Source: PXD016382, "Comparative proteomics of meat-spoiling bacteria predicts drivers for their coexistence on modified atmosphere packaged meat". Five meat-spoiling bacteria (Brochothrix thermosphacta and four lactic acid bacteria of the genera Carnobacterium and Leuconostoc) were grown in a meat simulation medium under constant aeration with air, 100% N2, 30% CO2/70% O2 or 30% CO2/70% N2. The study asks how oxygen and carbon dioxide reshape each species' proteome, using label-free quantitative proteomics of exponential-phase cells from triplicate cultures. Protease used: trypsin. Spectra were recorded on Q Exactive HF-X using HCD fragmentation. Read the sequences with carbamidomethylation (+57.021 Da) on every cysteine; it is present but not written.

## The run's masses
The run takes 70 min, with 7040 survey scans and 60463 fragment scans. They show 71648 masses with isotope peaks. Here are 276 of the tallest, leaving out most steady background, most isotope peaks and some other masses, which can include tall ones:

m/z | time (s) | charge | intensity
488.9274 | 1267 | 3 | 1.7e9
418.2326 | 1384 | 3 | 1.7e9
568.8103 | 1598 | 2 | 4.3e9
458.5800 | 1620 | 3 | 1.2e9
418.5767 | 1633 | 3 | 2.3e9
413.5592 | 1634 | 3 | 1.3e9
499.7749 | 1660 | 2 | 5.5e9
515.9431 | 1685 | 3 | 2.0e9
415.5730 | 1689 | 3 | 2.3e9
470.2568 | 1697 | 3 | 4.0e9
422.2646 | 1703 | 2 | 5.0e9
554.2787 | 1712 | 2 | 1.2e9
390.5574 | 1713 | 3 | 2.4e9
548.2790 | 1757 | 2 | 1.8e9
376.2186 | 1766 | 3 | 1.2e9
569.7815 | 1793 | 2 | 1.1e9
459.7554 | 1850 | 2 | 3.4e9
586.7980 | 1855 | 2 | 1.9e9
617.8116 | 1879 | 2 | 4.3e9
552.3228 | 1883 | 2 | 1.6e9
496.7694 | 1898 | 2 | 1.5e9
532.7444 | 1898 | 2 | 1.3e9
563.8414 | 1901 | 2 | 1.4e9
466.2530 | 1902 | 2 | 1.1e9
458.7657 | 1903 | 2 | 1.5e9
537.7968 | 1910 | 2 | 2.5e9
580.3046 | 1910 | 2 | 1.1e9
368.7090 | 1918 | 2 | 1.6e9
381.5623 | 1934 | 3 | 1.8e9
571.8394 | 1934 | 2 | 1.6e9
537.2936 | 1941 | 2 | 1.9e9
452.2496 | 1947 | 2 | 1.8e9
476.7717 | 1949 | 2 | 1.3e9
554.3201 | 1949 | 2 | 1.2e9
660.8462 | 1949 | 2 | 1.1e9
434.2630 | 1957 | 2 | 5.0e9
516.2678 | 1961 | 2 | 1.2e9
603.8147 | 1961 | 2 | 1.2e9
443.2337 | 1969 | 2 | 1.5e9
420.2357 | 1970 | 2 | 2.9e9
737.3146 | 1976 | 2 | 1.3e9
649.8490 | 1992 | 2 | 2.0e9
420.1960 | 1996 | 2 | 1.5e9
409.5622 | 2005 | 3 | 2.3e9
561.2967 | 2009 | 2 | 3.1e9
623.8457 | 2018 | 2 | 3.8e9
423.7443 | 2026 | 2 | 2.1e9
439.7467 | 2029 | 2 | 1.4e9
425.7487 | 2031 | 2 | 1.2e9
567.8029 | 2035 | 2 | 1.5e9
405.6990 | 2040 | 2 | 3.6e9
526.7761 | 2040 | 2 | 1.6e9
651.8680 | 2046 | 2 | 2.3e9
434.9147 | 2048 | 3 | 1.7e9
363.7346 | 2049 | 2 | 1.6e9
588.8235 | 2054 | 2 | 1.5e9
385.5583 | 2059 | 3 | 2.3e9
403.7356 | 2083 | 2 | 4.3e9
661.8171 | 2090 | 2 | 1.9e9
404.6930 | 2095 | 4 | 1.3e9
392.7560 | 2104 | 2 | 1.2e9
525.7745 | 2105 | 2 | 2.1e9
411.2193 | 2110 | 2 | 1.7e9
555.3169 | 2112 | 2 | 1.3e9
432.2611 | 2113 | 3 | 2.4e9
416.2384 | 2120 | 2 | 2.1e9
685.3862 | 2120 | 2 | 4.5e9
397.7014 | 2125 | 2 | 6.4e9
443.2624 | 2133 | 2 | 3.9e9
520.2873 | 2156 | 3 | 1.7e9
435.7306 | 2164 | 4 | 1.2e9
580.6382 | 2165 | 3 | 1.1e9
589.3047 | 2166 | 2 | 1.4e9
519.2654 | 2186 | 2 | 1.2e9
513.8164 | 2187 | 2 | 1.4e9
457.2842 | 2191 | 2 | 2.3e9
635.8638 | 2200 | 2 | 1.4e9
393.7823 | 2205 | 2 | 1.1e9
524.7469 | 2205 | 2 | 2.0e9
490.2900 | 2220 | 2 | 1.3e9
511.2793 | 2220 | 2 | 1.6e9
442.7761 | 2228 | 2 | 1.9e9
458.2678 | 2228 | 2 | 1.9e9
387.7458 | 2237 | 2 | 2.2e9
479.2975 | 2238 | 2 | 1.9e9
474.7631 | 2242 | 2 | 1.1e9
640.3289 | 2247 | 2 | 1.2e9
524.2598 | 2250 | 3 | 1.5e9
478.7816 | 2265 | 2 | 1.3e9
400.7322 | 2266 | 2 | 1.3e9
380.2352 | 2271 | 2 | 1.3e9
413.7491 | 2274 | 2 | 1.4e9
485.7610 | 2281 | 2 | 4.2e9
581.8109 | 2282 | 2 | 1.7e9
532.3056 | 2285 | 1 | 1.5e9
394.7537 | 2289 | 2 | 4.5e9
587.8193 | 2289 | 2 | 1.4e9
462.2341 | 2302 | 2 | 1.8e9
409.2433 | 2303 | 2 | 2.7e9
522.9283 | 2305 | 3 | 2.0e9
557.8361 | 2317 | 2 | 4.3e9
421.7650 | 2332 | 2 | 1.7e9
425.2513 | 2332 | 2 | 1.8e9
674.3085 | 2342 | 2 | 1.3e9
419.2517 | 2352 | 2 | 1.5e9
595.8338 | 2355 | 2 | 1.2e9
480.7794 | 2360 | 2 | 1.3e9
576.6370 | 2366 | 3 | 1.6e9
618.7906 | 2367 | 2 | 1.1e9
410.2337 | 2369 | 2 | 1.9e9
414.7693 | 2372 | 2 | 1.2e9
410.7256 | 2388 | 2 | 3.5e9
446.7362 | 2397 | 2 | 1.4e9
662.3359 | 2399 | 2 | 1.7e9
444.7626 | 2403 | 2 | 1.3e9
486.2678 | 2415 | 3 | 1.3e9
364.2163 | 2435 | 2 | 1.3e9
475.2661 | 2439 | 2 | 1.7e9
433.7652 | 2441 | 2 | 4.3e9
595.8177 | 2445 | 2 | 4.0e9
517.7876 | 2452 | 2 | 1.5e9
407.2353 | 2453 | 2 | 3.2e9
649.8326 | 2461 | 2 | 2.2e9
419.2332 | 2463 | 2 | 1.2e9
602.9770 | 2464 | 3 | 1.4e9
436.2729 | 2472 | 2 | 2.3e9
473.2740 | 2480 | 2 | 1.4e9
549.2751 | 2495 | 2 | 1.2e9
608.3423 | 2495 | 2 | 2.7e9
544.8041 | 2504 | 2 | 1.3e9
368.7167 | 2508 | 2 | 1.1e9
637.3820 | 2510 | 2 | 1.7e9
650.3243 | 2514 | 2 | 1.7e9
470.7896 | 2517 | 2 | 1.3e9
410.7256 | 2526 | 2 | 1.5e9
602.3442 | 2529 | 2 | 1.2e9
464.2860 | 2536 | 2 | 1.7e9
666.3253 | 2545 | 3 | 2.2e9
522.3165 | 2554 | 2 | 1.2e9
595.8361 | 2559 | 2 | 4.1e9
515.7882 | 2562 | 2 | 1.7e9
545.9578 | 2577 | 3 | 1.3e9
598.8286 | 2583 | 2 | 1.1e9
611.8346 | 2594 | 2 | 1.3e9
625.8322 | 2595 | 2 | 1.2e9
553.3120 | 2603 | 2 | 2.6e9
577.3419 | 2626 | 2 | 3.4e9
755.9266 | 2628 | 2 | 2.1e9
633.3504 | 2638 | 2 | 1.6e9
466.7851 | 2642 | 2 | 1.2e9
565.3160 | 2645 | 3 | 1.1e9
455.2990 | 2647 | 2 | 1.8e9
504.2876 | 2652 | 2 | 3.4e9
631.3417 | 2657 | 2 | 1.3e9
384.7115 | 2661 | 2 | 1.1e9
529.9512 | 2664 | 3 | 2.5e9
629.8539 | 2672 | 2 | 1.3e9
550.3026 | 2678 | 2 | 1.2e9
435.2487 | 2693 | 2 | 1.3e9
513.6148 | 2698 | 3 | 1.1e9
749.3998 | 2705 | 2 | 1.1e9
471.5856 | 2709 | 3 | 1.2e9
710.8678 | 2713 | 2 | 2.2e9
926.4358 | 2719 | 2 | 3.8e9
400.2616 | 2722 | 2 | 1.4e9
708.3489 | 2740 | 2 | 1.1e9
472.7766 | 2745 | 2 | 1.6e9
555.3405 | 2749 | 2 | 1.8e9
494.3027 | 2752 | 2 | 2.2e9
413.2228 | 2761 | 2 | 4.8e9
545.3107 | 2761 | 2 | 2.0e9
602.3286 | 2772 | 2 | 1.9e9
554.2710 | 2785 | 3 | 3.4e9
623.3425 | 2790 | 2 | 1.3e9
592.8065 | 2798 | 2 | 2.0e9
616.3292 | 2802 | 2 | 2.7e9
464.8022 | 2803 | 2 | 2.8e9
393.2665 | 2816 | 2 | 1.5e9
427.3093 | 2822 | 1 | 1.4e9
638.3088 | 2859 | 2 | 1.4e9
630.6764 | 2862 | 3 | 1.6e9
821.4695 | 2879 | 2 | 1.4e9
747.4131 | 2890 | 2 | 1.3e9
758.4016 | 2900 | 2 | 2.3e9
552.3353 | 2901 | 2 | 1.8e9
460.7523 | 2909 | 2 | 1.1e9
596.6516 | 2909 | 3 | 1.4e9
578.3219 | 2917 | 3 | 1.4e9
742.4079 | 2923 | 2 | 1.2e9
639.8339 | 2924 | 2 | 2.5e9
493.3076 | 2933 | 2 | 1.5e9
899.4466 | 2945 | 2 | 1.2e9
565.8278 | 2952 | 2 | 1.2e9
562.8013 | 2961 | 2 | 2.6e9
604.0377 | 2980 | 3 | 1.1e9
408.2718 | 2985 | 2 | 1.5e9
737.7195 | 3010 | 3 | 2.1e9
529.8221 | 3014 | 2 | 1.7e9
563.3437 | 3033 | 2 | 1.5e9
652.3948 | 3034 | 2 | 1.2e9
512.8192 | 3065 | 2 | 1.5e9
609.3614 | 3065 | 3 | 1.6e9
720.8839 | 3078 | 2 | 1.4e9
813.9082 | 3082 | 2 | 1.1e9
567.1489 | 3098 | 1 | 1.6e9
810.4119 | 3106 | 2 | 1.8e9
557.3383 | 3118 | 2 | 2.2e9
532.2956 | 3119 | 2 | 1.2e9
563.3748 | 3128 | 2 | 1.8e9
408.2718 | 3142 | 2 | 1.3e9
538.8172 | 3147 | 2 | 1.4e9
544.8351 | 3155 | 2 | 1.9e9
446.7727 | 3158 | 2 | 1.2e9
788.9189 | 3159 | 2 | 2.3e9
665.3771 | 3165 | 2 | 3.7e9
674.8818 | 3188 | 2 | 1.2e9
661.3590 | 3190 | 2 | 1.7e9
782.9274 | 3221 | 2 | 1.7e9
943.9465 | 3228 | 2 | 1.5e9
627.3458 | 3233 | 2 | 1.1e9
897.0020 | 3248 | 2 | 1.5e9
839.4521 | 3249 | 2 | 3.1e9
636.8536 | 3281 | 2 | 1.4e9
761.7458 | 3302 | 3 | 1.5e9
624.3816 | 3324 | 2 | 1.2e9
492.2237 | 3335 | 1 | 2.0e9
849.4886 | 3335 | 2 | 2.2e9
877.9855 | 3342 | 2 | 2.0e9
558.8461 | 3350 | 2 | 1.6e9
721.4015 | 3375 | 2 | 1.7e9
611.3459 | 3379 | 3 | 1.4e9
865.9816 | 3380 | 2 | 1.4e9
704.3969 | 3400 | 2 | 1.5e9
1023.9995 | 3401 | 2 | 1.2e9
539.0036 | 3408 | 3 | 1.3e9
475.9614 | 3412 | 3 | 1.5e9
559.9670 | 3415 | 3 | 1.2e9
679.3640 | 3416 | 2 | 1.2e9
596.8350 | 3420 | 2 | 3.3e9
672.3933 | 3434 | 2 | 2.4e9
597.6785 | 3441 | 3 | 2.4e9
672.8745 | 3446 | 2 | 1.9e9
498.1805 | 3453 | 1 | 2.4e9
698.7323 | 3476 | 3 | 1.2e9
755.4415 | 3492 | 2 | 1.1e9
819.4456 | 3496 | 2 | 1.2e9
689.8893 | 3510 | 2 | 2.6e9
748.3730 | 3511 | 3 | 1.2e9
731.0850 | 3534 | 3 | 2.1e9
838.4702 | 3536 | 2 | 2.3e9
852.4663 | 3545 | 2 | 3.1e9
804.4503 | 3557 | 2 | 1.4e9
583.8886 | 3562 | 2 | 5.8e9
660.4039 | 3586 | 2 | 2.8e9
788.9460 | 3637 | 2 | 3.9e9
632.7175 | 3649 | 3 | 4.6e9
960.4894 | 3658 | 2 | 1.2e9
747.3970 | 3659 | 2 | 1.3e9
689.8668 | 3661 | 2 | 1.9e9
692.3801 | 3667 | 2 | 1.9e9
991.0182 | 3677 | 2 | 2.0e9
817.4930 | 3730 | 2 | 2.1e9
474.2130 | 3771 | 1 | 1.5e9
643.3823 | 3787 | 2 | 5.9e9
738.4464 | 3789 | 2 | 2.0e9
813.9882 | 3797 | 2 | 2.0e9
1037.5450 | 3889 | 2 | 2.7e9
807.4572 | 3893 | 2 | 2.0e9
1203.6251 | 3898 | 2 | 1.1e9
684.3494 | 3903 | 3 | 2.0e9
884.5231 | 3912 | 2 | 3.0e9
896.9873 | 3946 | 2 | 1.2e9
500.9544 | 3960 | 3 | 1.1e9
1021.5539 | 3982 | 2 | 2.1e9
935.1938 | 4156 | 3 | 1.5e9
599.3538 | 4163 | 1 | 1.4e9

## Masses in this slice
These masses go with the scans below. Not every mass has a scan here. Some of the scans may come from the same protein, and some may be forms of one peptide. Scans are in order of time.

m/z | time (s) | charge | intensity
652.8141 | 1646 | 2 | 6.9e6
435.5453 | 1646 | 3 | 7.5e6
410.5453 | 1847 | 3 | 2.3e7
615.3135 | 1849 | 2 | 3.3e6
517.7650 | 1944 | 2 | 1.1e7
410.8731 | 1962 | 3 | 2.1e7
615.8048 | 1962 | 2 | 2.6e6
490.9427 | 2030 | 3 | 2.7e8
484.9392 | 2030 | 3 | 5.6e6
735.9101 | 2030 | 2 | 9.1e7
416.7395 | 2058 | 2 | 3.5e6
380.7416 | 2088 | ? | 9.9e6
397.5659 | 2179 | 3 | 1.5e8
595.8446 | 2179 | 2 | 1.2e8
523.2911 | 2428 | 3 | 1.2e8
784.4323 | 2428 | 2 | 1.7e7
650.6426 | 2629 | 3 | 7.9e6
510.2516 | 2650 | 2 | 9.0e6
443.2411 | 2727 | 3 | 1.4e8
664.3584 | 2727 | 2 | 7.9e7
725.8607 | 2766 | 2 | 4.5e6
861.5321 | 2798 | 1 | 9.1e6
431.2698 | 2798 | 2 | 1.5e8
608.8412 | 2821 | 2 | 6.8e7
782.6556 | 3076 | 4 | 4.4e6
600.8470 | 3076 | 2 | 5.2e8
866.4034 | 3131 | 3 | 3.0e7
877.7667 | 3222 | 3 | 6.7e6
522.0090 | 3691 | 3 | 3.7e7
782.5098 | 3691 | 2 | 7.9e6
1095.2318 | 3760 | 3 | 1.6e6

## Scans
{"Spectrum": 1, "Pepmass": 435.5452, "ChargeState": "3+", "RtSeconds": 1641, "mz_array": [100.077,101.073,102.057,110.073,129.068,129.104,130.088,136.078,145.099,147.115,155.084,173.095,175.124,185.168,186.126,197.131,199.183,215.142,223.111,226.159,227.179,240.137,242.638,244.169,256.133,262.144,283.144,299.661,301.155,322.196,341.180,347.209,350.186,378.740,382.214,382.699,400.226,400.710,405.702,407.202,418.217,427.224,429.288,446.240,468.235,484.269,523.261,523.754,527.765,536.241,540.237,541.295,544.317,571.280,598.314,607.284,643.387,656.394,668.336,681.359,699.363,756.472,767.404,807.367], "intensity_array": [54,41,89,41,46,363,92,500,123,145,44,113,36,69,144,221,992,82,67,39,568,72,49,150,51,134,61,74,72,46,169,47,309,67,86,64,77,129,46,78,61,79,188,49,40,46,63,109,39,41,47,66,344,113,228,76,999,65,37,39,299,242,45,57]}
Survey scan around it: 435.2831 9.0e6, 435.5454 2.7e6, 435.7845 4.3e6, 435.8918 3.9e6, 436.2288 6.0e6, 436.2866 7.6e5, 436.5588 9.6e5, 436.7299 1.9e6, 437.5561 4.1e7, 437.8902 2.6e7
Fragment annotation:
147.115 → y1 +K
262.144 → y2 +D
540.237 → y4 +YD
668.336 → y5 +K
767.404 → y6 +V
527.765 → y9(2+) +GTE
571.280 → y10(2+) +S
129.104 → y1-18
130.088 → y1-17
223.111 → a2
102.057 → immonium E
136.078 → immonium Y
Shortlist: {"YSGTEVKYDDK": "90%"}
Protein: Co-chaperonin GroES (groES, A0A2X0S2Z3)

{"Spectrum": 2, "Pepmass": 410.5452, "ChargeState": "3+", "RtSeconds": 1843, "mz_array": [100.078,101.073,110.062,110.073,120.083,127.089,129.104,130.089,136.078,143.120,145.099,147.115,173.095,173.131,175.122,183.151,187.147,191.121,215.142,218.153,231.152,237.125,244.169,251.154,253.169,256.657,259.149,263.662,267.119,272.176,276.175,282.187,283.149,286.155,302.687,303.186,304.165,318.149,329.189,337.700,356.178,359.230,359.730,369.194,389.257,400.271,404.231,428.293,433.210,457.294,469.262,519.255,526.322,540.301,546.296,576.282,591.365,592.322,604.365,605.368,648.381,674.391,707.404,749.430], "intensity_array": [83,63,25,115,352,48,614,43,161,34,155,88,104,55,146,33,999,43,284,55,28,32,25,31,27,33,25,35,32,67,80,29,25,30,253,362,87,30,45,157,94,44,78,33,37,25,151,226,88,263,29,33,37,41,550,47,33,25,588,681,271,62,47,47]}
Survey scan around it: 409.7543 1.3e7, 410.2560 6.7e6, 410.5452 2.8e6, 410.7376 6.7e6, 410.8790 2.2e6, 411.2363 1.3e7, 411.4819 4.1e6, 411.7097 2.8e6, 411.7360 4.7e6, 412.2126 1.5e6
Fragment annotation:
175.122 → y1 +R
404.231 → y3 +TQ
519.255 → y4 +D
576.282 → y5 +G
356.178 → b3 +AFH
469.262 → b4 +L
540.301 → b5 +A
286.155 → y2-17
191.121 → a2
101.073 → immonium Q
110.073 → immonium H
120.083 → immonium F
Shortlist: {"AFHLANGDTQR": "90%"}
Protein: Probable glycine dehydrogenase (decarboxylating) subunit 2 (gcvPB, A0A2X0QD22)

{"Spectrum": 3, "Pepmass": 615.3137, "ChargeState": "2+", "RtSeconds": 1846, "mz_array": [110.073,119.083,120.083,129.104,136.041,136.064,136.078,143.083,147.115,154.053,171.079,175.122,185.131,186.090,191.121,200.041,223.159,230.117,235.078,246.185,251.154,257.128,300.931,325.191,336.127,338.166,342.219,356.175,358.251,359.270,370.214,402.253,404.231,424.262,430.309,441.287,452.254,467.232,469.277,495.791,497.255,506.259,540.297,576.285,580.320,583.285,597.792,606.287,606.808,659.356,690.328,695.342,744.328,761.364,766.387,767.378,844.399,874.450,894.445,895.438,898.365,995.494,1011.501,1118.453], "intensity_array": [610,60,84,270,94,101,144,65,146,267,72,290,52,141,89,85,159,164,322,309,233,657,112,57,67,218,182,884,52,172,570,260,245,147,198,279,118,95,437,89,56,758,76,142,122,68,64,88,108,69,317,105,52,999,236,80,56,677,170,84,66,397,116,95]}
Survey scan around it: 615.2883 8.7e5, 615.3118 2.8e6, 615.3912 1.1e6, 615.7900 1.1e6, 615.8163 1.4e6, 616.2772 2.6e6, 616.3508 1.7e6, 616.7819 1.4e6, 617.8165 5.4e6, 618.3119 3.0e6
Same neutral mass as scan 2, at another charge and at about the same time. Recurring here: that scan's b3, b5, y1, y3 and y5.
Fragment annotation:
175.122 → y1 +R
404.231 → y3 +TQ
576.285 → y5 +GD
690.328 → y6 +N
761.364 → y7 +A
874.450 → y8 +L
506.259 → y9(2+) +H
356.175 → b3 +AFH
540.297 → b5 +LA
497.255 → y9-18(2+)
338.166 → b3-18
191.121 → a2
185.131 → internal-LA
186.090 → internal-AN
223.159 → internal-HL-28
230.117 → internal-TQ
251.154 → internal-HL
110.073 → immonium H
120.083 → immonium F
Shortlist: {"AFHLANGDTQR": "99%"}
Protein: Probable glycine dehydrogenase (decarboxylating) subunit 2 (gcvPB, A0A2X0QD22)
Probable co-eluting peptide: SM(ox)TQADIYER (2+, m/z 615.29): b2 235.078, b3 336.127, y3 467.232, y4 580.320, y5 695.342, y6 766.387, y7 894.445, y8 995.494

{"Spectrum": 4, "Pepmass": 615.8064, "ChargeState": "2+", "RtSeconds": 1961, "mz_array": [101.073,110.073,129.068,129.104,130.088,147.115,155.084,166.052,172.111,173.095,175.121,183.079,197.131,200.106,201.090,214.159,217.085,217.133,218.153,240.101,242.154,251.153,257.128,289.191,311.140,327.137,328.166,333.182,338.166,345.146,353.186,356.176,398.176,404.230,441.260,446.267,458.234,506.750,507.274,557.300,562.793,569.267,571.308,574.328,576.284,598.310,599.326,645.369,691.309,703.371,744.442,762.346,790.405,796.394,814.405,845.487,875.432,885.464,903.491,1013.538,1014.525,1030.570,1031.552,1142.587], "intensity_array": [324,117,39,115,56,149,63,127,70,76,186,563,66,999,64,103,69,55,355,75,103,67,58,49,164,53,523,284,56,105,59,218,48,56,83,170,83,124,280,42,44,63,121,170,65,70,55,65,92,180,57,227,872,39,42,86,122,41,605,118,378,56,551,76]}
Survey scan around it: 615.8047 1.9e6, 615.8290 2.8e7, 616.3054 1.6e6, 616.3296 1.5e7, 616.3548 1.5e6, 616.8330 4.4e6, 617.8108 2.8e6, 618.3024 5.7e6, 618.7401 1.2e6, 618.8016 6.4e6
Relative to scan 2, this peptide measures about 0.98 Da heavier. The peaks in common include scan 2's b3, y1, y3 and y5.
Fragment annotation:
175.121 → y1 +R
404.230 → y3 +TQ
576.284 → y5 +GD
691.309 → y6 +N(deam)
762.346 → y7 +A
875.432 → y8 +L
506.750 → y9(2+) +H
356.176 → b3 +AFH
328.166 → b6(2+) +LAN(deam)
338.166 → b3-18
101.073 → immonium Q
110.073 → immonium H
Shortlist: {"AFHLAN(deam)GDTQR": "98%"}
Protein: Probable glycine dehydrogenase (decarboxylating) subunit 2 (gcvPB, A0A2X0QD22)

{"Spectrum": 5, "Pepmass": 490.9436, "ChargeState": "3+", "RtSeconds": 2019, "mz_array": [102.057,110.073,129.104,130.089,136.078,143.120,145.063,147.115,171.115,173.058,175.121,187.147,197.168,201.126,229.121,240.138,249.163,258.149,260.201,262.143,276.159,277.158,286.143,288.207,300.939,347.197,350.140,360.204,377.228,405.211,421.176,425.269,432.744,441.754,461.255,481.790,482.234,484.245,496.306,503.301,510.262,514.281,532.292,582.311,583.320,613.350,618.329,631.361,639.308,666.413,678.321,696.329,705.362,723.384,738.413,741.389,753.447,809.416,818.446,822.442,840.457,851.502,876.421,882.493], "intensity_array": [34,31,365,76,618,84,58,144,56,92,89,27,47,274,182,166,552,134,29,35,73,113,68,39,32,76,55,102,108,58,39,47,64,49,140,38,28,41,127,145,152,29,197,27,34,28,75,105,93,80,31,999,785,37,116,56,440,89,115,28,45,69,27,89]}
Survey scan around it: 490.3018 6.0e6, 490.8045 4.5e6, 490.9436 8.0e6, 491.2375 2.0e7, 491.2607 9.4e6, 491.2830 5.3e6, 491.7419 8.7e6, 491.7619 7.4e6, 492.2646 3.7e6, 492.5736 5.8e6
Fragment annotation:
175.121 → y1 +R
360.204 → y4 +GAG
461.255 → y5 +T
532.292 → y6 +A
631.361 → y7 +V
258.149 → b2 +EK
286.143 → b5(2+) +PSE
741.389 → b7 +GI
840.457 → b8 +V
514.281 → y6-18
613.350 → y7-18
240.138 → b2-18
822.442 → b8-18
102.057 → a1
Shortlist: {"EKPSEGIVVATGAGR": "99%"}
Protein: Co-chaperonin GroES (groES, A0A2X0S2Z3)
Probable co-eluting peptide: DGLGEYAEK (2+, m/z 491.24): y1 147.115, b2 173.058, y2 276.159, y3 347.197, y4 510.262, y5 639.308, y6 696.329, y7 809.416

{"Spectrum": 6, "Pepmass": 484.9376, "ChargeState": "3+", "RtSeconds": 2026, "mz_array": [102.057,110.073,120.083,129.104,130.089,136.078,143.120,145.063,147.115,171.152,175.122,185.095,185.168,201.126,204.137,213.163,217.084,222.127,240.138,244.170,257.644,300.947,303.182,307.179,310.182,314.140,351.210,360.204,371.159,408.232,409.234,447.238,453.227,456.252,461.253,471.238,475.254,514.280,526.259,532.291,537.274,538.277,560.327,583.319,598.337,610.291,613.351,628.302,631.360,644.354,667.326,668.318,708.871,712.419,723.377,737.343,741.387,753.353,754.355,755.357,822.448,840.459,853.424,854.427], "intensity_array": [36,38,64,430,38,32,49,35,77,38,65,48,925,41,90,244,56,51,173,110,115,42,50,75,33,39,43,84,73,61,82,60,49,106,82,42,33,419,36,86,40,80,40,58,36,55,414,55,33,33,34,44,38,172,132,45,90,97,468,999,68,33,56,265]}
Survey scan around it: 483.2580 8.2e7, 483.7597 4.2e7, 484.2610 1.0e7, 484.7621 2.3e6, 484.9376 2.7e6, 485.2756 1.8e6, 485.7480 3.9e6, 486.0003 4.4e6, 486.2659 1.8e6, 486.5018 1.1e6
Fragment annotation: none
Shortlist: no peptide assigned

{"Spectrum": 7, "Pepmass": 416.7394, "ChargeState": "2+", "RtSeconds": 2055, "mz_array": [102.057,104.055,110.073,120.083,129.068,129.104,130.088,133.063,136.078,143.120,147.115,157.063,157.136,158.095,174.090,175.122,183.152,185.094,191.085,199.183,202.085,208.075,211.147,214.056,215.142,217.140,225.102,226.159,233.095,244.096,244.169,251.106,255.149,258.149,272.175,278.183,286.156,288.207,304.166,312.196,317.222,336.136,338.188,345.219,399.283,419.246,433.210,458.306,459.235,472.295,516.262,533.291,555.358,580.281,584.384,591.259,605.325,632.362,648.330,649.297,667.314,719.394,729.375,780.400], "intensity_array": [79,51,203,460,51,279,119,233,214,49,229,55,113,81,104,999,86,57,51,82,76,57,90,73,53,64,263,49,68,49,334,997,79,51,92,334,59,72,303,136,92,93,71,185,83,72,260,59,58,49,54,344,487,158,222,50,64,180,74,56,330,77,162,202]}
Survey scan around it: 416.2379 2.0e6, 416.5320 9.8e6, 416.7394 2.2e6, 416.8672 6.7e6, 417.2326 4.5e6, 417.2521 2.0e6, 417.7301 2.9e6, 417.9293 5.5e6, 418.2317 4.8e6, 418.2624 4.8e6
Fragment annotation:
147.115 → y1 +K
317.222 → y3 +GL
584.384 → y6 +GPI
130.088 → y1-17
185.094 → b2-64
104.055 → immonium M
Shortlist: {"TM(ox)GPIGLK": "90%"}
Protein: Probable glycine dehydrogenase (decarboxylating) subunit 2 (gcvPB, A0A2X0QD22)

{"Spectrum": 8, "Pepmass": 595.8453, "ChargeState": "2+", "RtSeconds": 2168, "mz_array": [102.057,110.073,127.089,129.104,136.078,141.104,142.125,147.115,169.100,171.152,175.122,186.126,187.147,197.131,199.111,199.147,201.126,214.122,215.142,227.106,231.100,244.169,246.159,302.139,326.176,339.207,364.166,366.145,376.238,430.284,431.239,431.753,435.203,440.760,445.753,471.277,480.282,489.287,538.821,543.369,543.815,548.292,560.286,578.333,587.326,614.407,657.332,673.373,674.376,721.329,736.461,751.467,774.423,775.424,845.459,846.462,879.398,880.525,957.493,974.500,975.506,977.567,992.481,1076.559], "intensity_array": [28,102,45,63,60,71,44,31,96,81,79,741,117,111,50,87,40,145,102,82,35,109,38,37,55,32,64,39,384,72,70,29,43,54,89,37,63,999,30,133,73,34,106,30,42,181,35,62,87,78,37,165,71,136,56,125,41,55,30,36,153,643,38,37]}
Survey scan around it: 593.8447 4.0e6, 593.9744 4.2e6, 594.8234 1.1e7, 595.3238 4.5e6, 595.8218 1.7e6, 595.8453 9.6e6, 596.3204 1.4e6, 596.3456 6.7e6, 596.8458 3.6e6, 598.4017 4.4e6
Fragment annotation:
175.122 → y1 +R
246.159 → y2 +A
430.284 → y4 +AI
543.369 → y5 +L
614.407 → y6 +A
751.467 → y7 +H
376.238 → y7(2+)
440.760 → y8(2+) +E
977.567 → y9 +P
489.287 → y9(2+)
538.821 → y10(2+) +V
214.122 → b2 +NV
431.753 → y8-18(2+)
480.282 → y9-18(2+)
186.126 → a2
587.326 → parent-17(2+)
197.131 → internal-VP
199.111 → internal-PE-28
227.106 → internal-PE
326.176 → internal-VPE
364.166 → internal-PEH
435.203 → internal-PEHA
548.292 → internal-PEHAL
102.057 → immonium E
110.073 → immonium H
Shortlist: {"NVPEHALAIAR": "99%"}
Protein: Bifunctional protein GlmU (glmU, A0A1D2LGS4)

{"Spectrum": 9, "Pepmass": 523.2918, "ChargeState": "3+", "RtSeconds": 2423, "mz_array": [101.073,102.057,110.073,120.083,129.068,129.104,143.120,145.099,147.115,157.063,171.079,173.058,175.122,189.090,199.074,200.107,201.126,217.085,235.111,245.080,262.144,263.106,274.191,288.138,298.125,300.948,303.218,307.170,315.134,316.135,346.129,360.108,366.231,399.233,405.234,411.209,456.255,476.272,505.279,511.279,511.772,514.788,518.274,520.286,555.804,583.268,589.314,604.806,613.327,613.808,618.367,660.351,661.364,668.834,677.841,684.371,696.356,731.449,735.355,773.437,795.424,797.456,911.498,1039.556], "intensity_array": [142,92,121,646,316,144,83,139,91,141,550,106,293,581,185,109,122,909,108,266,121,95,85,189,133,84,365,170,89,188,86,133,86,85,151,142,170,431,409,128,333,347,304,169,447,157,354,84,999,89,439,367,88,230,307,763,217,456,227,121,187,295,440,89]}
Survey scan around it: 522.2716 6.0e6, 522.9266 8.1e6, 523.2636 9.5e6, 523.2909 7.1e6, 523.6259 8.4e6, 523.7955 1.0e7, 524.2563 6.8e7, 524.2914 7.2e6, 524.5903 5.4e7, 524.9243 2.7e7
Fragment annotation:
175.122 → y1 +R
518.274 → y5
589.314 → y6 +A
660.351 → y7 +A
773.437 → y8 +L
583.268 → b5
696.356 → b6 +I
795.424 → b7 +V
101.073 → immonium Q
110.073 → immonium H
Shortlist: {"PNHYAIVLAAGQGTR": "90%"}
Protein: Bifunctional protein GlmU (glmU, A0A1D2LGS4)
Probable co-eluting peptide: TDEDAQNLAHAMVR (3+, m/z 524.26): b2 217.085, y2 274.191, b3 346.129, y3 405.234, y4 476.272, y5 613.327, y6 684.371, y7 797.456, y8 911.498, y9 1039.556

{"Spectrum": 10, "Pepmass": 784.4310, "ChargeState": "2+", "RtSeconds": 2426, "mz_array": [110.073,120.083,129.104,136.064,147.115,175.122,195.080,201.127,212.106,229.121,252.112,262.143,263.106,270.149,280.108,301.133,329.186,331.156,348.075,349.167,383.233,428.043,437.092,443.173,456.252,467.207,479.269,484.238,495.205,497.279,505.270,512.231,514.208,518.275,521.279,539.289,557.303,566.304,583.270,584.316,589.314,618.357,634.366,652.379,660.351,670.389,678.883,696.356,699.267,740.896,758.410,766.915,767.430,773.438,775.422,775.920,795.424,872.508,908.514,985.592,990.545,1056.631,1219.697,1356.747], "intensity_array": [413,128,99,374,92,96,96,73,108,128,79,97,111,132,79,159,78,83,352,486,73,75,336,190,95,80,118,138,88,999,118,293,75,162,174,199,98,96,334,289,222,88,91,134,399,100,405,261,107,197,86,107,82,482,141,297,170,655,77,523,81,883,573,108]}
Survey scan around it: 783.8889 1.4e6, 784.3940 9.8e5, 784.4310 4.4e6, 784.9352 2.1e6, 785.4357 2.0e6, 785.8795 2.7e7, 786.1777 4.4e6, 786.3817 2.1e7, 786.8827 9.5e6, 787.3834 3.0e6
The same neutral mass as scan 9, in a different charge state and at about the same time. Shared peaks include scan 9's b5, b6, b7, y1, y5, y6, y7 and y8.
Fragment annotation:
175.122 → y1 +R
518.275 → y5
589.314 → y6 +A
660.351 → y7 +A
773.438 → y8 +L
872.508 → y9 +V
985.592 → y10 +I
1056.631 → y11 +A
1219.697 → y12 +Y
1356.747 → y13 +H
678.883 → y13(2+)
212.106 → b2 +PN
349.167 → b3 +H
512.231 → b4 +Y
583.270 → b5 +A
696.356 → b6 +I
795.424 → b7 +V
908.514 → b8 +L
195.080 → b2-17
331.156 → b3-18
495.205 → b4-17
484.238 → a4
767.430 → a7
775.422 → parent-18(2+)
775.920 → parent-17(2+)
252.112 → internal-NH
301.133 → internal-HY
110.073 → immonium H
Shortlist: {"PNHYAIVLAAGQGTR": "99%"}
Protein: Bifunctional protein GlmU (glmU, A0A1D2LGS4)

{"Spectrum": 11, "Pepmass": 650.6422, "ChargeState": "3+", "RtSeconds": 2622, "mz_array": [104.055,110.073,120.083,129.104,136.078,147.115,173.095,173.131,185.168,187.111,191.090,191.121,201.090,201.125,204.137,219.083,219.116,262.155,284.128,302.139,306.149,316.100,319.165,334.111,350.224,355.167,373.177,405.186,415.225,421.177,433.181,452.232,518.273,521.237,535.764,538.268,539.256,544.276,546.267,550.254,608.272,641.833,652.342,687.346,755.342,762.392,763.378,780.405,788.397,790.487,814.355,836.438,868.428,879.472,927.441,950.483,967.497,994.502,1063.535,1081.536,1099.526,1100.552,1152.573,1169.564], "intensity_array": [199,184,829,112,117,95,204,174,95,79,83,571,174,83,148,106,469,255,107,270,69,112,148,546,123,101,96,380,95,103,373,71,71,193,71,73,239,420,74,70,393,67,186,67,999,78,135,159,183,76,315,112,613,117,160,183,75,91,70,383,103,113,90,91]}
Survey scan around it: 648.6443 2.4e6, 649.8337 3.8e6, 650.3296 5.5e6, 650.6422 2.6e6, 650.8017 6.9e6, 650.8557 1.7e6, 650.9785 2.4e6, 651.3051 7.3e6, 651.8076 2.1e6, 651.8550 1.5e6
Fragment annotation:
147.115 → y1 +K
687.346 → y5
788.397 → y6 +T
1099.526 → y9-18
120.083 → immonium F
136.078 → immonium Y
Shortlist: {"KEETEDTDTLTTEYFK": "60%", "none of these": "40%"}
Protein: DNA-binding response regulator (CNY62_10000, A0A1D2LZ62), if the peptide is right

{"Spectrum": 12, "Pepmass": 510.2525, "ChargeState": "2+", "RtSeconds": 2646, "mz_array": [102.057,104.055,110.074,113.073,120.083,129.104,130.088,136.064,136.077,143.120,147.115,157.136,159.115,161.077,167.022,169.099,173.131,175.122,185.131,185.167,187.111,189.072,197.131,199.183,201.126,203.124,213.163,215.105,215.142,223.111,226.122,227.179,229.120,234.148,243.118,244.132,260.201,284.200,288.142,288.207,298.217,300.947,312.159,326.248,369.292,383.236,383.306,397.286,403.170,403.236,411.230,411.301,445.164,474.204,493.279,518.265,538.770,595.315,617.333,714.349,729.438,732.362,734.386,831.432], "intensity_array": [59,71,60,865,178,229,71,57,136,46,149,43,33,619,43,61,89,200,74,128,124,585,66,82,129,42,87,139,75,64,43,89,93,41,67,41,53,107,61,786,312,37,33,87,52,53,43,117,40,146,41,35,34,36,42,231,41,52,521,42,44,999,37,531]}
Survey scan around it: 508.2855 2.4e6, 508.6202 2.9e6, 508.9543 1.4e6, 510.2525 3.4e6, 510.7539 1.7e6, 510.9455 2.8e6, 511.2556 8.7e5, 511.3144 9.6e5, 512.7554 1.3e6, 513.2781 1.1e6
Fragment annotation:
175.122 → y1 +R
288.207 → y2 +L
403.236 → y3 +D
518.265 → y4 +D
617.333 → y5 +V
732.362 → y6 +D
831.432 → y7 +V
189.072 → b2 +GM
288.142 → b3 +V
403.170 → b4 +D
714.349 → y6-18
161.077 → a2
187.111 → internal-VD-28
201.126 → internal-DL-28
215.105 → internal-VD
229.120 → internal-DL
445.164 → internal-DVDD
104.055 → immonium M
Shortlist: {"GMVDVDDLR": "99%"}
Protein: Probable glycine dehydrogenase (decarboxylating) subunit 2 (gcvPB, A0A2X0QD22)

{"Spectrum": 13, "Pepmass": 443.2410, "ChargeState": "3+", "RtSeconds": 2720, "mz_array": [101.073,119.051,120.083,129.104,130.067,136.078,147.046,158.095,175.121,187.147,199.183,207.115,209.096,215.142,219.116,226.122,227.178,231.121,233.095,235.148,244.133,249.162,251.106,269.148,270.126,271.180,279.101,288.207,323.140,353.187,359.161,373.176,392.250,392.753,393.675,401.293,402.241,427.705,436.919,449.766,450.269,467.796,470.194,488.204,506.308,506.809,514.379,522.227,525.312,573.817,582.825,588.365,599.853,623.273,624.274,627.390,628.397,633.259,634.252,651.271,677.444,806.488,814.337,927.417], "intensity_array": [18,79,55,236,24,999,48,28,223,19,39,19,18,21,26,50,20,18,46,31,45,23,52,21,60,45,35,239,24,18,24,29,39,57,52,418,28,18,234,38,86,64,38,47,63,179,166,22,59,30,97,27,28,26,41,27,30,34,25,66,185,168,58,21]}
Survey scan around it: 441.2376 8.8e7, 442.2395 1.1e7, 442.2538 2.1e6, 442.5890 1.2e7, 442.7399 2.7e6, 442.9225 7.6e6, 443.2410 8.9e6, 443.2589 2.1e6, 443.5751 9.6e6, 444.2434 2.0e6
Fragment annotation:
175.121 → y1 +R
288.207 → y2 +L
401.293 → y3 +I
514.379 → y4 +L
677.444 → y5 +Y
806.488 → y6 +E
467.796 → y7(2+) +K
525.312 → y8(2+) +D
582.825 → y9(2+) +D
279.101 → b2 +YD
522.227 → b4 +DK
651.271 → b5 +E
814.337 → b6 +Y
927.417 → b7 +L
158.095 → y1-17
271.180 → y2-17
573.817 → y9-18(2+)
633.259 → b5-18
251.106 → a2
623.273 → a5
199.183 → internal-LI-28
227.178 → internal-LI
244.133 → internal-DK
359.161 → internal-DDK
373.176 → internal-DKE
488.204 → internal-DDKE
136.078 → immonium Y
Shortlist: {"YDDKEYLILR": "99%"}
Protein: Co-chaperonin GroES (groES, A0A2X0S2Z3)

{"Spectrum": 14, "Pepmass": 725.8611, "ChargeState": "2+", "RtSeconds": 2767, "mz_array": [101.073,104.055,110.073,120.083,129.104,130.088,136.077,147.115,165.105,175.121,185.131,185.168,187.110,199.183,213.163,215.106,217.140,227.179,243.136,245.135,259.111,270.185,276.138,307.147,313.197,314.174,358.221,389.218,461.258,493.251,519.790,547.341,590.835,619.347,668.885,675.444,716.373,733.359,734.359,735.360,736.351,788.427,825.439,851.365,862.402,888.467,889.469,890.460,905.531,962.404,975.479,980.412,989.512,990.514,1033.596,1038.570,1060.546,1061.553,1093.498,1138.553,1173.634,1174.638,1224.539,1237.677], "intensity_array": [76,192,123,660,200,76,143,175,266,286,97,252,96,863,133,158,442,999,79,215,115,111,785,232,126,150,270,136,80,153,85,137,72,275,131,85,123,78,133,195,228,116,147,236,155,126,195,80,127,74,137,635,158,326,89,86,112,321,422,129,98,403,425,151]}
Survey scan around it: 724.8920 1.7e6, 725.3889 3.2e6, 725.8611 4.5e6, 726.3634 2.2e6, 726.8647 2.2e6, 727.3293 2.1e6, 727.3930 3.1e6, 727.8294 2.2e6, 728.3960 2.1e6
Fragment annotation:
147.115 → y1 +K
307.147 → y2 +C
493.251 → y4 +SV
851.365 → y7 +DNE
980.412 → y8 +E
1093.498 → y9 +I
1224.539 → y10 +M
227.179 → b2 +LL
358.221 → b3 +M
129.104 → y1-18
130.088 → y1-17
962.404 → y8-18
199.183 → a2
104.055 → immonium M
Shortlist: {"LLMIEDNESVCK": "99%"}
Protein: DNA-binding response regulator (CNY62_10000, A0A1D2LZ62)
Probable co-eluting peptide: DVVYIEAEESAAR (2+, m/z 726.37): y1 175.121, b2 215.106, b3 314.174, y7 733.359, y8 862.402, y10 1138.553

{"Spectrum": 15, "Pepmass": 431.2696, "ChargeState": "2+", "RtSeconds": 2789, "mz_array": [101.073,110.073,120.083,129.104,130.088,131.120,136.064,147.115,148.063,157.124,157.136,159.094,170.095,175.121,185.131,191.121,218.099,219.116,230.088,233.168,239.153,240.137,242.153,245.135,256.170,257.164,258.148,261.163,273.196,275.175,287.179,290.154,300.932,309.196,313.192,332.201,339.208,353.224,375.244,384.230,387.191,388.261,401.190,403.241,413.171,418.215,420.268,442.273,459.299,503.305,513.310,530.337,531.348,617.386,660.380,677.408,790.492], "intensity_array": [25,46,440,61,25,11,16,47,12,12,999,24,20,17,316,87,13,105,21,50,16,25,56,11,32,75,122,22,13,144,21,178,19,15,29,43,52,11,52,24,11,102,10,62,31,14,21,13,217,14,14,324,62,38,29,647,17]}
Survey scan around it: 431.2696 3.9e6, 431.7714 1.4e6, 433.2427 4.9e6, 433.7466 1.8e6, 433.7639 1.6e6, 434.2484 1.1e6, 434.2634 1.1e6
Fragment annotation:
147.115 → y1 +K
275.175 → y2 +Q
388.261 → y3 +L
459.299 → y4 +A
530.337 → y5 +A
677.408 → y6 +F
339.208 → y6(2+)
790.492 → y7 +L
185.131 → b2 +AL
332.201 → b3 +F
403.241 → b4 +A
129.104 → y1-18
130.088 → y1-17
257.164 → y2-18
258.148 → y2-17
442.273 → y4-17
513.310 → y5-17
660.380 → y6-17
157.136 → a2
375.244 → a4
191.121 → internal-FA-28
219.116 → internal-FA
233.168 → internal-LF-28
242.153 → internal-LQ
256.170 → internal-AAL
261.163 → internal-LF
290.154 → internal-FAA
313.192 → internal-ALQ
384.230 → internal-AALQ
101.073 → immonium Q
120.083 → immonium F
Shortlist: {"ALFAALQK": "99%"}
Protein: Bifunctional protein GlmU (glmU, A0A1D2LGS4)

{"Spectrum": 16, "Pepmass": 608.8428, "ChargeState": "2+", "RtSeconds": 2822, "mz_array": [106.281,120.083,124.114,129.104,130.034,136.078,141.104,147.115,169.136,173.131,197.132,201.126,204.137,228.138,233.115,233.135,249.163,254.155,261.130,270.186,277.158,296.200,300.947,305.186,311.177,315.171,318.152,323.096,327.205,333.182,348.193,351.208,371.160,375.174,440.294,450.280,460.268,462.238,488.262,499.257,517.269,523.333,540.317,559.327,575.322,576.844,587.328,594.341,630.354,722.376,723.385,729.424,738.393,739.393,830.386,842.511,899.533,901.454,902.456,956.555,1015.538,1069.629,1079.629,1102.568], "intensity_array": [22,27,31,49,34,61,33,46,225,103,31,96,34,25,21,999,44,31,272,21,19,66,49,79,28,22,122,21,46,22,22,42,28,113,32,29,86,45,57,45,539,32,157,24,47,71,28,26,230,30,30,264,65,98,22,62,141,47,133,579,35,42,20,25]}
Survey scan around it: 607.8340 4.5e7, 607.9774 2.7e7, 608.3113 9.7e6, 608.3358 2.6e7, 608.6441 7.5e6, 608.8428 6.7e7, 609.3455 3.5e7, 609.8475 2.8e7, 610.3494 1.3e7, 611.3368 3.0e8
Fragment annotation:
147.115 → y1 +K
305.186 → y3 +SA
517.269 → y5 +PD
630.354 → y6 +L
729.424 → y7 +V
842.511 → y8 +I
899.533 → y9 +G
956.555 → y10 +G
261.130 → b2 +M(ox)I
318.152 → b3 +G
375.174 → b4 +G
488.262 → b5 +I
587.328 → b6 +V
129.104 → y1-18
201.126 → y2-17
499.257 → y5-18
197.132 → b2-64
254.155 → b3-64
311.177 → b4-64
523.333 → b6-64
233.135 → a2
460.268 → a5
576.844 → parent-64(2+)
228.138 → internal-IGG
270.186 → internal-GIV
327.205 → internal-GGIV
371.160 → internal-PDSA
Shortlist: {"M(ox)IGGIVLPDSAK": "99%"}
Protein: Co-chaperonin GroES (groES, A0A2X0S2Z3)

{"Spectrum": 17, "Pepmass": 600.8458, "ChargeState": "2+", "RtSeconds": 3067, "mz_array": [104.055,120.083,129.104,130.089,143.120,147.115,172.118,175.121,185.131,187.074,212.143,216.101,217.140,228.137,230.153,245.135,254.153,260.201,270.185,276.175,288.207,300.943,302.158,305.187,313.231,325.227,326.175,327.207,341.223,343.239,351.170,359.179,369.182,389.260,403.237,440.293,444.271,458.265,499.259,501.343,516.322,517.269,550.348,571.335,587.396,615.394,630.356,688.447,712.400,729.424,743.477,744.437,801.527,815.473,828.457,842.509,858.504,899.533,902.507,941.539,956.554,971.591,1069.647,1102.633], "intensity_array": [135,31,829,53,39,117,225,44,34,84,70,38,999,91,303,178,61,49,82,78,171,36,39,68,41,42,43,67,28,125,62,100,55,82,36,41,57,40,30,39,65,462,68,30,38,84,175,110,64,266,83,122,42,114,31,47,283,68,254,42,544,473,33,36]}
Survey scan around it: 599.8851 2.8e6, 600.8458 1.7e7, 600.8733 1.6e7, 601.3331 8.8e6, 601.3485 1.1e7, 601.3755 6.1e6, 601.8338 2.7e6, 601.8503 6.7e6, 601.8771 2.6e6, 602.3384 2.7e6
Compared with scan 16, this peptide measures about 15.99 Da lighter. Shared peaks include that scan's y1, y3, y5, y6, y7, y8, y9 and y10. Shifted by that mass: scan 16's b2 to 245.135, b3 to 302.158, b4 to 359.179, b6 to 571.335.
Fragment annotation:
147.115 → y1 +K
305.187 → y3 +SA
517.269 → y5 +PD
630.356 → y6 +L
729.424 → y7 +V
842.509 → y8 +I
899.533 → y9 +G
956.554 → y10 +G
1069.647 → y11 +I
245.135 → b2 +MI
302.158 → b3 +G
359.179 → b4 +G
571.335 → b6 +IV
129.104 → y1-18
130.089 → y1-17
499.259 → y5-18
712.400 → y7-17
217.140 → a2
228.137 → internal-IGG
270.185 → internal-GIV
326.175 → internal-LPD
327.207 → internal-GGIV
341.223 → internal-IGGI
104.055 → immonium M
Shortlist: {"MIGGIVLPDSAK": "99%"}
Protein: Co-chaperonin GroES (groES, A0A2X0S2Z3)
Probable co-eluting peptide: TKIDLEQLIK (2+, m/z 600.87): b2 230.153, y2 260.201, b3 343.239, b4 458.265, y4 501.343, y6 743.477, b7 828.457, y7 858.504, b8 941.539, y8 971.591

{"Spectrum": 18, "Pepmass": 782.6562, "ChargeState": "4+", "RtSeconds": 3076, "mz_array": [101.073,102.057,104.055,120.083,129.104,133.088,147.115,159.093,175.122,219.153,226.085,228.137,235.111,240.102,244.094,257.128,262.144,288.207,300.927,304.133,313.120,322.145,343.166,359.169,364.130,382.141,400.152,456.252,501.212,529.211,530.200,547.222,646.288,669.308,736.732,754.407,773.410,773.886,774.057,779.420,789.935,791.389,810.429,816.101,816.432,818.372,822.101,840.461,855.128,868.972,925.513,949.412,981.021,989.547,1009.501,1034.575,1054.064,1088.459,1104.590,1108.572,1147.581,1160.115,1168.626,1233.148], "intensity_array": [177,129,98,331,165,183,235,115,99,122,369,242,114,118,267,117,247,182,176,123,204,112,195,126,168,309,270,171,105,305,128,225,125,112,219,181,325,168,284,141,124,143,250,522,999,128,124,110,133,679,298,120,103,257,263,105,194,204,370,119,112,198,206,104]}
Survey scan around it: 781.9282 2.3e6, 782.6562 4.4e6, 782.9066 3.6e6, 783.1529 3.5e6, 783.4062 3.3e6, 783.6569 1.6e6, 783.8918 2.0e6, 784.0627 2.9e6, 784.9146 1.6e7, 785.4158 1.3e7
Fragment annotation:
147.115 → y1 +K
262.144 → y2 +D
789.935 → y14(2+)
840.461 → y15(2+) +T
868.972 → y16(2+) +G
925.513 → y17(2+) +L
989.547 → y18(2+) +Q
1054.064 → y19(2+) +E
1104.590 → y20(2+) +T
736.732 → y20(3+)
1168.626 → y21(2+) +Q
779.420 → y21(3+)
822.101 → y22(3+) +Q
855.128 → y23(3+) +V
244.094 → b2 +EN
129.104 → y1-18
981.021 → y18-17(2+)
1160.115 → y21-17(2+)
226.085 → b2-18
313.120 → b3-18
400.152 → b4-18
547.222 → b5-18
646.288 → b6-18
102.057 → a1
228.137 → internal-VQ
235.111 → internal-SF
257.128 → internal-QQ
304.133 → internal-SSF-18
322.145 → internal-SSF
101.073 → immonium Q
104.055 → immonium M
120.083 → immonium F
Shortlist: {"ENSSFVQQTEQLGTAHAVMQARPLLEDK": "99%"}
Protein: Bifunctional protein GlmU (glmU, A0A1D2LGS4)

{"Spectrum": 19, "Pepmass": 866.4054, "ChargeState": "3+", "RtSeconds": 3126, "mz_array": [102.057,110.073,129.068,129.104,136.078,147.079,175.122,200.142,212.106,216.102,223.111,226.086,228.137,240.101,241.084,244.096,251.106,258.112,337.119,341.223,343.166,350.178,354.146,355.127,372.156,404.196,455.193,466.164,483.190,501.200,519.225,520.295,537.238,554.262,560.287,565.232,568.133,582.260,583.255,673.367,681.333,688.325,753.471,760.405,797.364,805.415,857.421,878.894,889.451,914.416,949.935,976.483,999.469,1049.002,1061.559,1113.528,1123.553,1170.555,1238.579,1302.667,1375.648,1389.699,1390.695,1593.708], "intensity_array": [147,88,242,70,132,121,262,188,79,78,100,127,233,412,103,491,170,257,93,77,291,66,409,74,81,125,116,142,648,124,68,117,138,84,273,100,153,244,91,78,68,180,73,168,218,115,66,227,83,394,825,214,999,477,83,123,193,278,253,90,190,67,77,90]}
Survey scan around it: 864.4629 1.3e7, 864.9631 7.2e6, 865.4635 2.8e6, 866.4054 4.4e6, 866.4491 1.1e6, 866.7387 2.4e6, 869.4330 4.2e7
Fragment annotation:
175.122 → y1 +R
404.196 → y3 +ND
560.287 → y5 +GV
673.367 → y6 +L
760.405 → y7 +S
889.451 → y8 +E
976.483 → y9 +S
1123.553 → y10 +F
1238.579 → y11 +D
1375.648 → y12 +H
688.325 → y12(2+)
1593.708 → y14 +SM
797.364 → y14(2+)
878.894 → y15(2+) +Y
914.416 → y16(2+) +A
949.935 → y17(2+) +A
999.469 → y18(2+) +V
1049.002 → y19(2+) +V
1113.528 → y20(2+) +E
1170.555 → y21(2+) +N
258.112 → b2 +EQ
372.156 → b3 +N
501.200 → b4 +E
240.101 → b2-18
241.084 → b2-17
354.146 → b3-18
355.127 → b3-17
483.190 → b4-18
582.260 → b5-18
681.333 → b6-18
102.057 → a1
216.102 → internal-NE-28
223.111 → internal-YS-28
226.086 → internal-NE-18
244.096 → internal-NE
251.106 → internal-YS
341.223 → internal-VVAA
343.166 → internal-NEV
110.073 → immonium H
136.078 → immonium Y
Shortlist: {"EQNEVVAAYSMHDFSESLGVNDR": "99%"}
Protein: Bifunctional protein GlmU (glmU, A0A1D2LGS4)

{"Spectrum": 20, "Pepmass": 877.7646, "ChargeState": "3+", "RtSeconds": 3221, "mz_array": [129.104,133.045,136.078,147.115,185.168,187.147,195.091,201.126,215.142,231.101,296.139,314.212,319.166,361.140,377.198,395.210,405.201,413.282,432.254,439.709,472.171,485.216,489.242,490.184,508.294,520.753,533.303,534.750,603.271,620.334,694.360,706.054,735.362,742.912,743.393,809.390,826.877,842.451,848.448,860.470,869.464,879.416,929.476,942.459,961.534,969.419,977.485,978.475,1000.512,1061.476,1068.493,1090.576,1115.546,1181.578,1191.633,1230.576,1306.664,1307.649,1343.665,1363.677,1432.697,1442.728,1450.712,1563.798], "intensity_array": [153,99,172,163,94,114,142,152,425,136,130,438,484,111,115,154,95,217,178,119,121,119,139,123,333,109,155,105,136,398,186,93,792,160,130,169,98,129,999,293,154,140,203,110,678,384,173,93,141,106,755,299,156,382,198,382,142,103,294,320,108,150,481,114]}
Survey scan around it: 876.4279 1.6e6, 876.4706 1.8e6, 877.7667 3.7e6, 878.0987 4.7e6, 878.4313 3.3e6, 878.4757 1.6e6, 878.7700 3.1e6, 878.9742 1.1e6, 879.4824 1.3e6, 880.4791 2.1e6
Fragment annotation:
147.115 → y1 +K
319.166 → y3 +GD
432.254 → y4 +I
533.303 → y5 +T
620.334 → y6 +S
735.362 → y7 +D
848.448 → y8 +I
961.534 → y9 +I
1090.576 → y10 +E
1191.633 → y11 +T
1306.664 → y12 +D
1363.677 → y13 +G
1450.712 → y14 +S
1563.798 → y15 +I
195.091 → b2 +GH
296.139 → b3 +T
395.210 → b4 +V
508.294 → b5 +I
694.360 → b7 +GE
809.390 → b8 +D
405.201 → b8(2+)
969.419 → b9 +C
485.216 → b9(2+)
1068.493 → b10 +V
534.750 → b10(2+)
1181.578 → b11 +I
129.104 → y1-18
1432.697 → y14-18
377.198 → b4-18
826.877 → b16-18(2+)
187.147 → internal-TI-28
201.126 → internal-TV
215.142 → internal-TI
231.101 → internal-TE
314.212 → internal-TVI
361.140 → internal-SGDT
133.045 → immonium C(cam)
Shortlist: {"GHTVIGEDCVISGDTEIIDSTIGDK": "99%"}
Protein: Bifunctional protein GlmU (glmU, A0A1D2LGS4)

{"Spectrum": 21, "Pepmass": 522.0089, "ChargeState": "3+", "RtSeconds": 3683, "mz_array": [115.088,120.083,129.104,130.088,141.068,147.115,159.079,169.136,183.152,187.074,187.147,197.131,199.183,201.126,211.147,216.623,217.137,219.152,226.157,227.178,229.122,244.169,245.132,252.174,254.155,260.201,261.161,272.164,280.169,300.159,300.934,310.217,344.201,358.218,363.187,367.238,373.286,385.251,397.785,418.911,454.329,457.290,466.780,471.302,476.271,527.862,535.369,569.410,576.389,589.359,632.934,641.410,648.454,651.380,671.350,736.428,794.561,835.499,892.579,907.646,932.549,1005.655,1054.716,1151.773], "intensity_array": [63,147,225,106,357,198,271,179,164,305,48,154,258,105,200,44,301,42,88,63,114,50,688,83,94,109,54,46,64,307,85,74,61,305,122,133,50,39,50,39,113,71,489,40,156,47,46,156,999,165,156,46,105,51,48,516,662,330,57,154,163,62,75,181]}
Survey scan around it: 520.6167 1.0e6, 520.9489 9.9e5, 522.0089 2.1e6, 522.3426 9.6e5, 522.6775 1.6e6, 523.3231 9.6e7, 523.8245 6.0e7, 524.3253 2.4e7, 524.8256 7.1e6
Fragment annotation:
147.115 → y1 +K
260.201 → y2 +L
373.286 → y3 +L
187.147 → y3(2+)
569.410 → y5 +PV
794.561 → y7 +PK
397.785 → y7(2+)
907.646 → y8 +L
454.329 → y8(2+)
1054.716 → y9 +F
527.862 → y9(2+)
1151.773 → y10 +P
576.389 → y10(2+)
632.934 → y11(2+) +I
187.074 → b2 +AD
300.159 → b3 +L
129.104 → y1-18
130.088 → y1-17
159.079 → a2
272.164 → a3
310.217 → internal-PVL
358.218 → internal-IPF
471.302 → internal-LIPF
535.369 → internal-PKPVL
648.454 → internal-PKPVLL
120.083 → immonium F
Shortlist: {"ADLIPFLPKPVLLK": "99%"}
Protein: Probable glycine dehydrogenase (decarboxylating) subunit 2 (gcvPB, A0A2X0QD22)

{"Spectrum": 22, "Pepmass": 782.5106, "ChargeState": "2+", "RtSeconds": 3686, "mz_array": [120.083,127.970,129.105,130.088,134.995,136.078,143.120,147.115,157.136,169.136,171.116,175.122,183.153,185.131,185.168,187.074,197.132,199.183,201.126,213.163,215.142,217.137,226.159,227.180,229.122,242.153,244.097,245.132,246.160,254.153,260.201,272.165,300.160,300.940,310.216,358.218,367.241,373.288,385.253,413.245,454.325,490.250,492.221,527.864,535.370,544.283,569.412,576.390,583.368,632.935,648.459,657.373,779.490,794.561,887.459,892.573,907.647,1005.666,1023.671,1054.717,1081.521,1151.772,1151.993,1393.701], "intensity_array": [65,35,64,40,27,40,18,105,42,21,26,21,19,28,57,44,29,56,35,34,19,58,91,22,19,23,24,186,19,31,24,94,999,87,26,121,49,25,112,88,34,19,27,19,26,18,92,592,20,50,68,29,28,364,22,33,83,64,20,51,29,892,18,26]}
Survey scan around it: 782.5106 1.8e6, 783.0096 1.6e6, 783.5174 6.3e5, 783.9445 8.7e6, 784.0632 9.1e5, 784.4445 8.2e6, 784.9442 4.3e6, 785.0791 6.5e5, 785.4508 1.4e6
The same neutral mass as scan 21, at another charge and at about the same time. Shared peaks include scan 21's y7, y8, y8(2+), y9, y9(2+), y10, y10(2+) and y11(2+).
Fragment annotation:
147.115 → y1 +K
260.201 → y2 +L
373.288 → y3 +L
569.412 → y5 +PV
794.561 → y7 +PK
907.647 → y8 +L
454.325 → y8(2+)
1054.717 → y9 +F
527.864 → y9(2+)
1151.772 → y10 +P
576.390 → y10(2+)
632.935 → y11(2+) +I
187.074 → b2 +AD
300.160 → b3 +L
413.245 → b4 +I
657.373 → b6 +PF
129.105 → y1-18
130.088 → y1-17
272.165 → a3
385.253 → a4
169.136 → internal-PV-28
185.168 → internal-VL-28
197.132 → internal-PV
199.183 → internal-LI-28
201.126 → internal-DL-28
213.163 → internal-VL
217.137 → internal-PF-28
226.159 → internal-PK
227.180 → internal-LI
229.122 → internal-DL
245.132 → internal-PF
310.216 → internal-PVL
358.218 → internal-IPF
535.370 → internal-PKPVL
583.368 → internal-PFLPK
120.083 → immonium F
Shortlist: {"ADLIPFLPKPVLLK": "99%"}
Protein: Probable glycine dehydrogenase (decarboxylating) subunit 2 (gcvPB, A0A2X0QD22)

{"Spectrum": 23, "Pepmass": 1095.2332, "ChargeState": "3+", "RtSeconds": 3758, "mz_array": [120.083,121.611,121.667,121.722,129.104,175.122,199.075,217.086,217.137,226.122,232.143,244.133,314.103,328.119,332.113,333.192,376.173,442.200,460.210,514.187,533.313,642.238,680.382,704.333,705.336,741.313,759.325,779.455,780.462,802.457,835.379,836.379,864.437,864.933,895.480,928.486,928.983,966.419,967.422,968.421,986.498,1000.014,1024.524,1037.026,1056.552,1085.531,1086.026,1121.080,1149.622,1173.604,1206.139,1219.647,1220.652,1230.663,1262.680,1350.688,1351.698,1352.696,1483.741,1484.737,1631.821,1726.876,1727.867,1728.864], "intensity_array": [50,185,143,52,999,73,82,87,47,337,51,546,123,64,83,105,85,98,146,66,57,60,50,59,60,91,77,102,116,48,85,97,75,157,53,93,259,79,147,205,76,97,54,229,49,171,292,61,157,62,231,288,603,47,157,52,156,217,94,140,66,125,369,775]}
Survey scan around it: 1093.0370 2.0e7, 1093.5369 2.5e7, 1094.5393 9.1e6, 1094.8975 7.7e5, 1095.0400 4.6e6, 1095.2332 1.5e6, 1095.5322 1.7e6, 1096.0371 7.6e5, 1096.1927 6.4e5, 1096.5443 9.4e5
Fragment annotation:
175.122 → y1 +R
1149.622 → y10
1000.014 → y18(2+)
1056.552 → y19(2+) +L
1121.080 → y20(2+) +E
1206.139 → y22(2+) +GL
1262.680 → y23(2+) +L
217.086 → b2 +ES
759.325 → b7
376.173 → y3-17
199.075 → b2-18
328.119 → b3-18
514.187 → b5-18
642.238 → b6-18
741.313 → b7-18
1024.524 → b10-18
120.083 → immonium F
Shortlist: {"ESEADQVLGLELGADDYVTKPFNALTLM(ox)AR isolated at M+1": "90%"}
Protein: DNA-binding response regulator (CNY62_10000, A0A1D2LZ62)

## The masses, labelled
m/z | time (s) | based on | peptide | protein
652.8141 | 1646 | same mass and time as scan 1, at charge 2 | YSGTEVKYDDK | groES
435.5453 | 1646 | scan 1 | YSGTEVKYDDK | groES
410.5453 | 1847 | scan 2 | AFHLANGDTQR | gcvPB
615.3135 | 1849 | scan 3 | AFHLANGDTQR | gcvPB
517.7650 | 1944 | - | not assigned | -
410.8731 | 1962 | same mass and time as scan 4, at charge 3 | AFHLAN(deam)GDTQR | gcvPB
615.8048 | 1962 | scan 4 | AFHLAN(deam)GDTQR | gcvPB
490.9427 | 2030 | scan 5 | EKPSEGIVVATGAGR | groES
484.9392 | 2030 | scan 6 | not assigned | -
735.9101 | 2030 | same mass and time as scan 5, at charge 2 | EKPSEGIVVATGAGR | groES
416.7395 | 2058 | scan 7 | TM(ox)GPIGLK | gcvPB
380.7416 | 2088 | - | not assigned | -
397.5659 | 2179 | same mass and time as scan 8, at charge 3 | NVPEHALAIAR | glmU
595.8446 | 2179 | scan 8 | NVPEHALAIAR | glmU
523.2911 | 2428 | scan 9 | PNHYAIVLAAGQGTR | glmU
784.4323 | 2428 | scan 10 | PNHYAIVLAAGQGTR | glmU
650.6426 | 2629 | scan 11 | KEETEDTDTLTTEYFK (uncertain) | DNA-binding response regulator (A0A1D2LZ62), if the peptide is right
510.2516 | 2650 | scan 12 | GMVDVDDLR | gcvPB
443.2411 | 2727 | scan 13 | YDDKEYLILR | groES
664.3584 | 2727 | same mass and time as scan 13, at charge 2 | YDDKEYLILR | groES
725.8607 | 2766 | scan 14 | LLMIEDNESVCK | DNA-binding response regulator (A0A1D2LZ62)
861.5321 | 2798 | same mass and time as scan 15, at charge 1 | ALFAALQK | glmU
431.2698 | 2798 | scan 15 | ALFAALQK | glmU
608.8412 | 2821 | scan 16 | M(ox)IGGIVLPDSAK | groES
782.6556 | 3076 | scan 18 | ENSSFVQQTEQLGTAHAVMQARPLLEDK | glmU
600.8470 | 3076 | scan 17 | MIGGIVLPDSAK | groES
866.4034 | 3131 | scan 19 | EQNEVVAAYSMHDFSESLGVNDR | glmU
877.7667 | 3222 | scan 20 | GHTVIGEDCVISGDTEIIDSTIGDK | glmU
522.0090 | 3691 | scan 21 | ADLIPFLPKPVLLK | gcvPB
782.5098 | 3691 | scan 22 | ADLIPFLPKPVLLK | gcvPB
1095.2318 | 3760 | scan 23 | ESEADQVLGLELGADDYVTKPFNALTLM(ox)AR isolated at M+1 | DNA-binding response regulator (A0A1D2LZ62)

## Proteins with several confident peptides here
- Scans 1, 5, 13, 16 and 17: 4 peptides of Co-chaperonin GroES (groES, A0A2X0S2Z3). These scans cover residues 20-46 and 69-85 of its 94 residues.
- Scans 2, 3, 4, 7, 12, 21 and 22: 4 peptides of Probable glycine dehydrogenase (decarboxylating) subunit 2 (gcvPB, A0A2X0QD22). These scans cover residues 153-163, 196-204, 293-306 and 343-350 of its 486 residues.
- Scans 8, 9, 10, 15, 18, 19 and 20: 6 peptides of Bifunctional protein GlmU (glmU, A0A1D2LGS4). These scans cover residues 2-16, 66-93, 180-187, 208-230, 283-307 and 430-440 of its 458 residues.
- Scans 14 and 23: 2 peptides of DNA-binding response regulator (CNY62_10000, A0A1D2LZ62). These scans cover residues 3-14 and 83-112 of its 232 residues. Scan 11 may belong here too.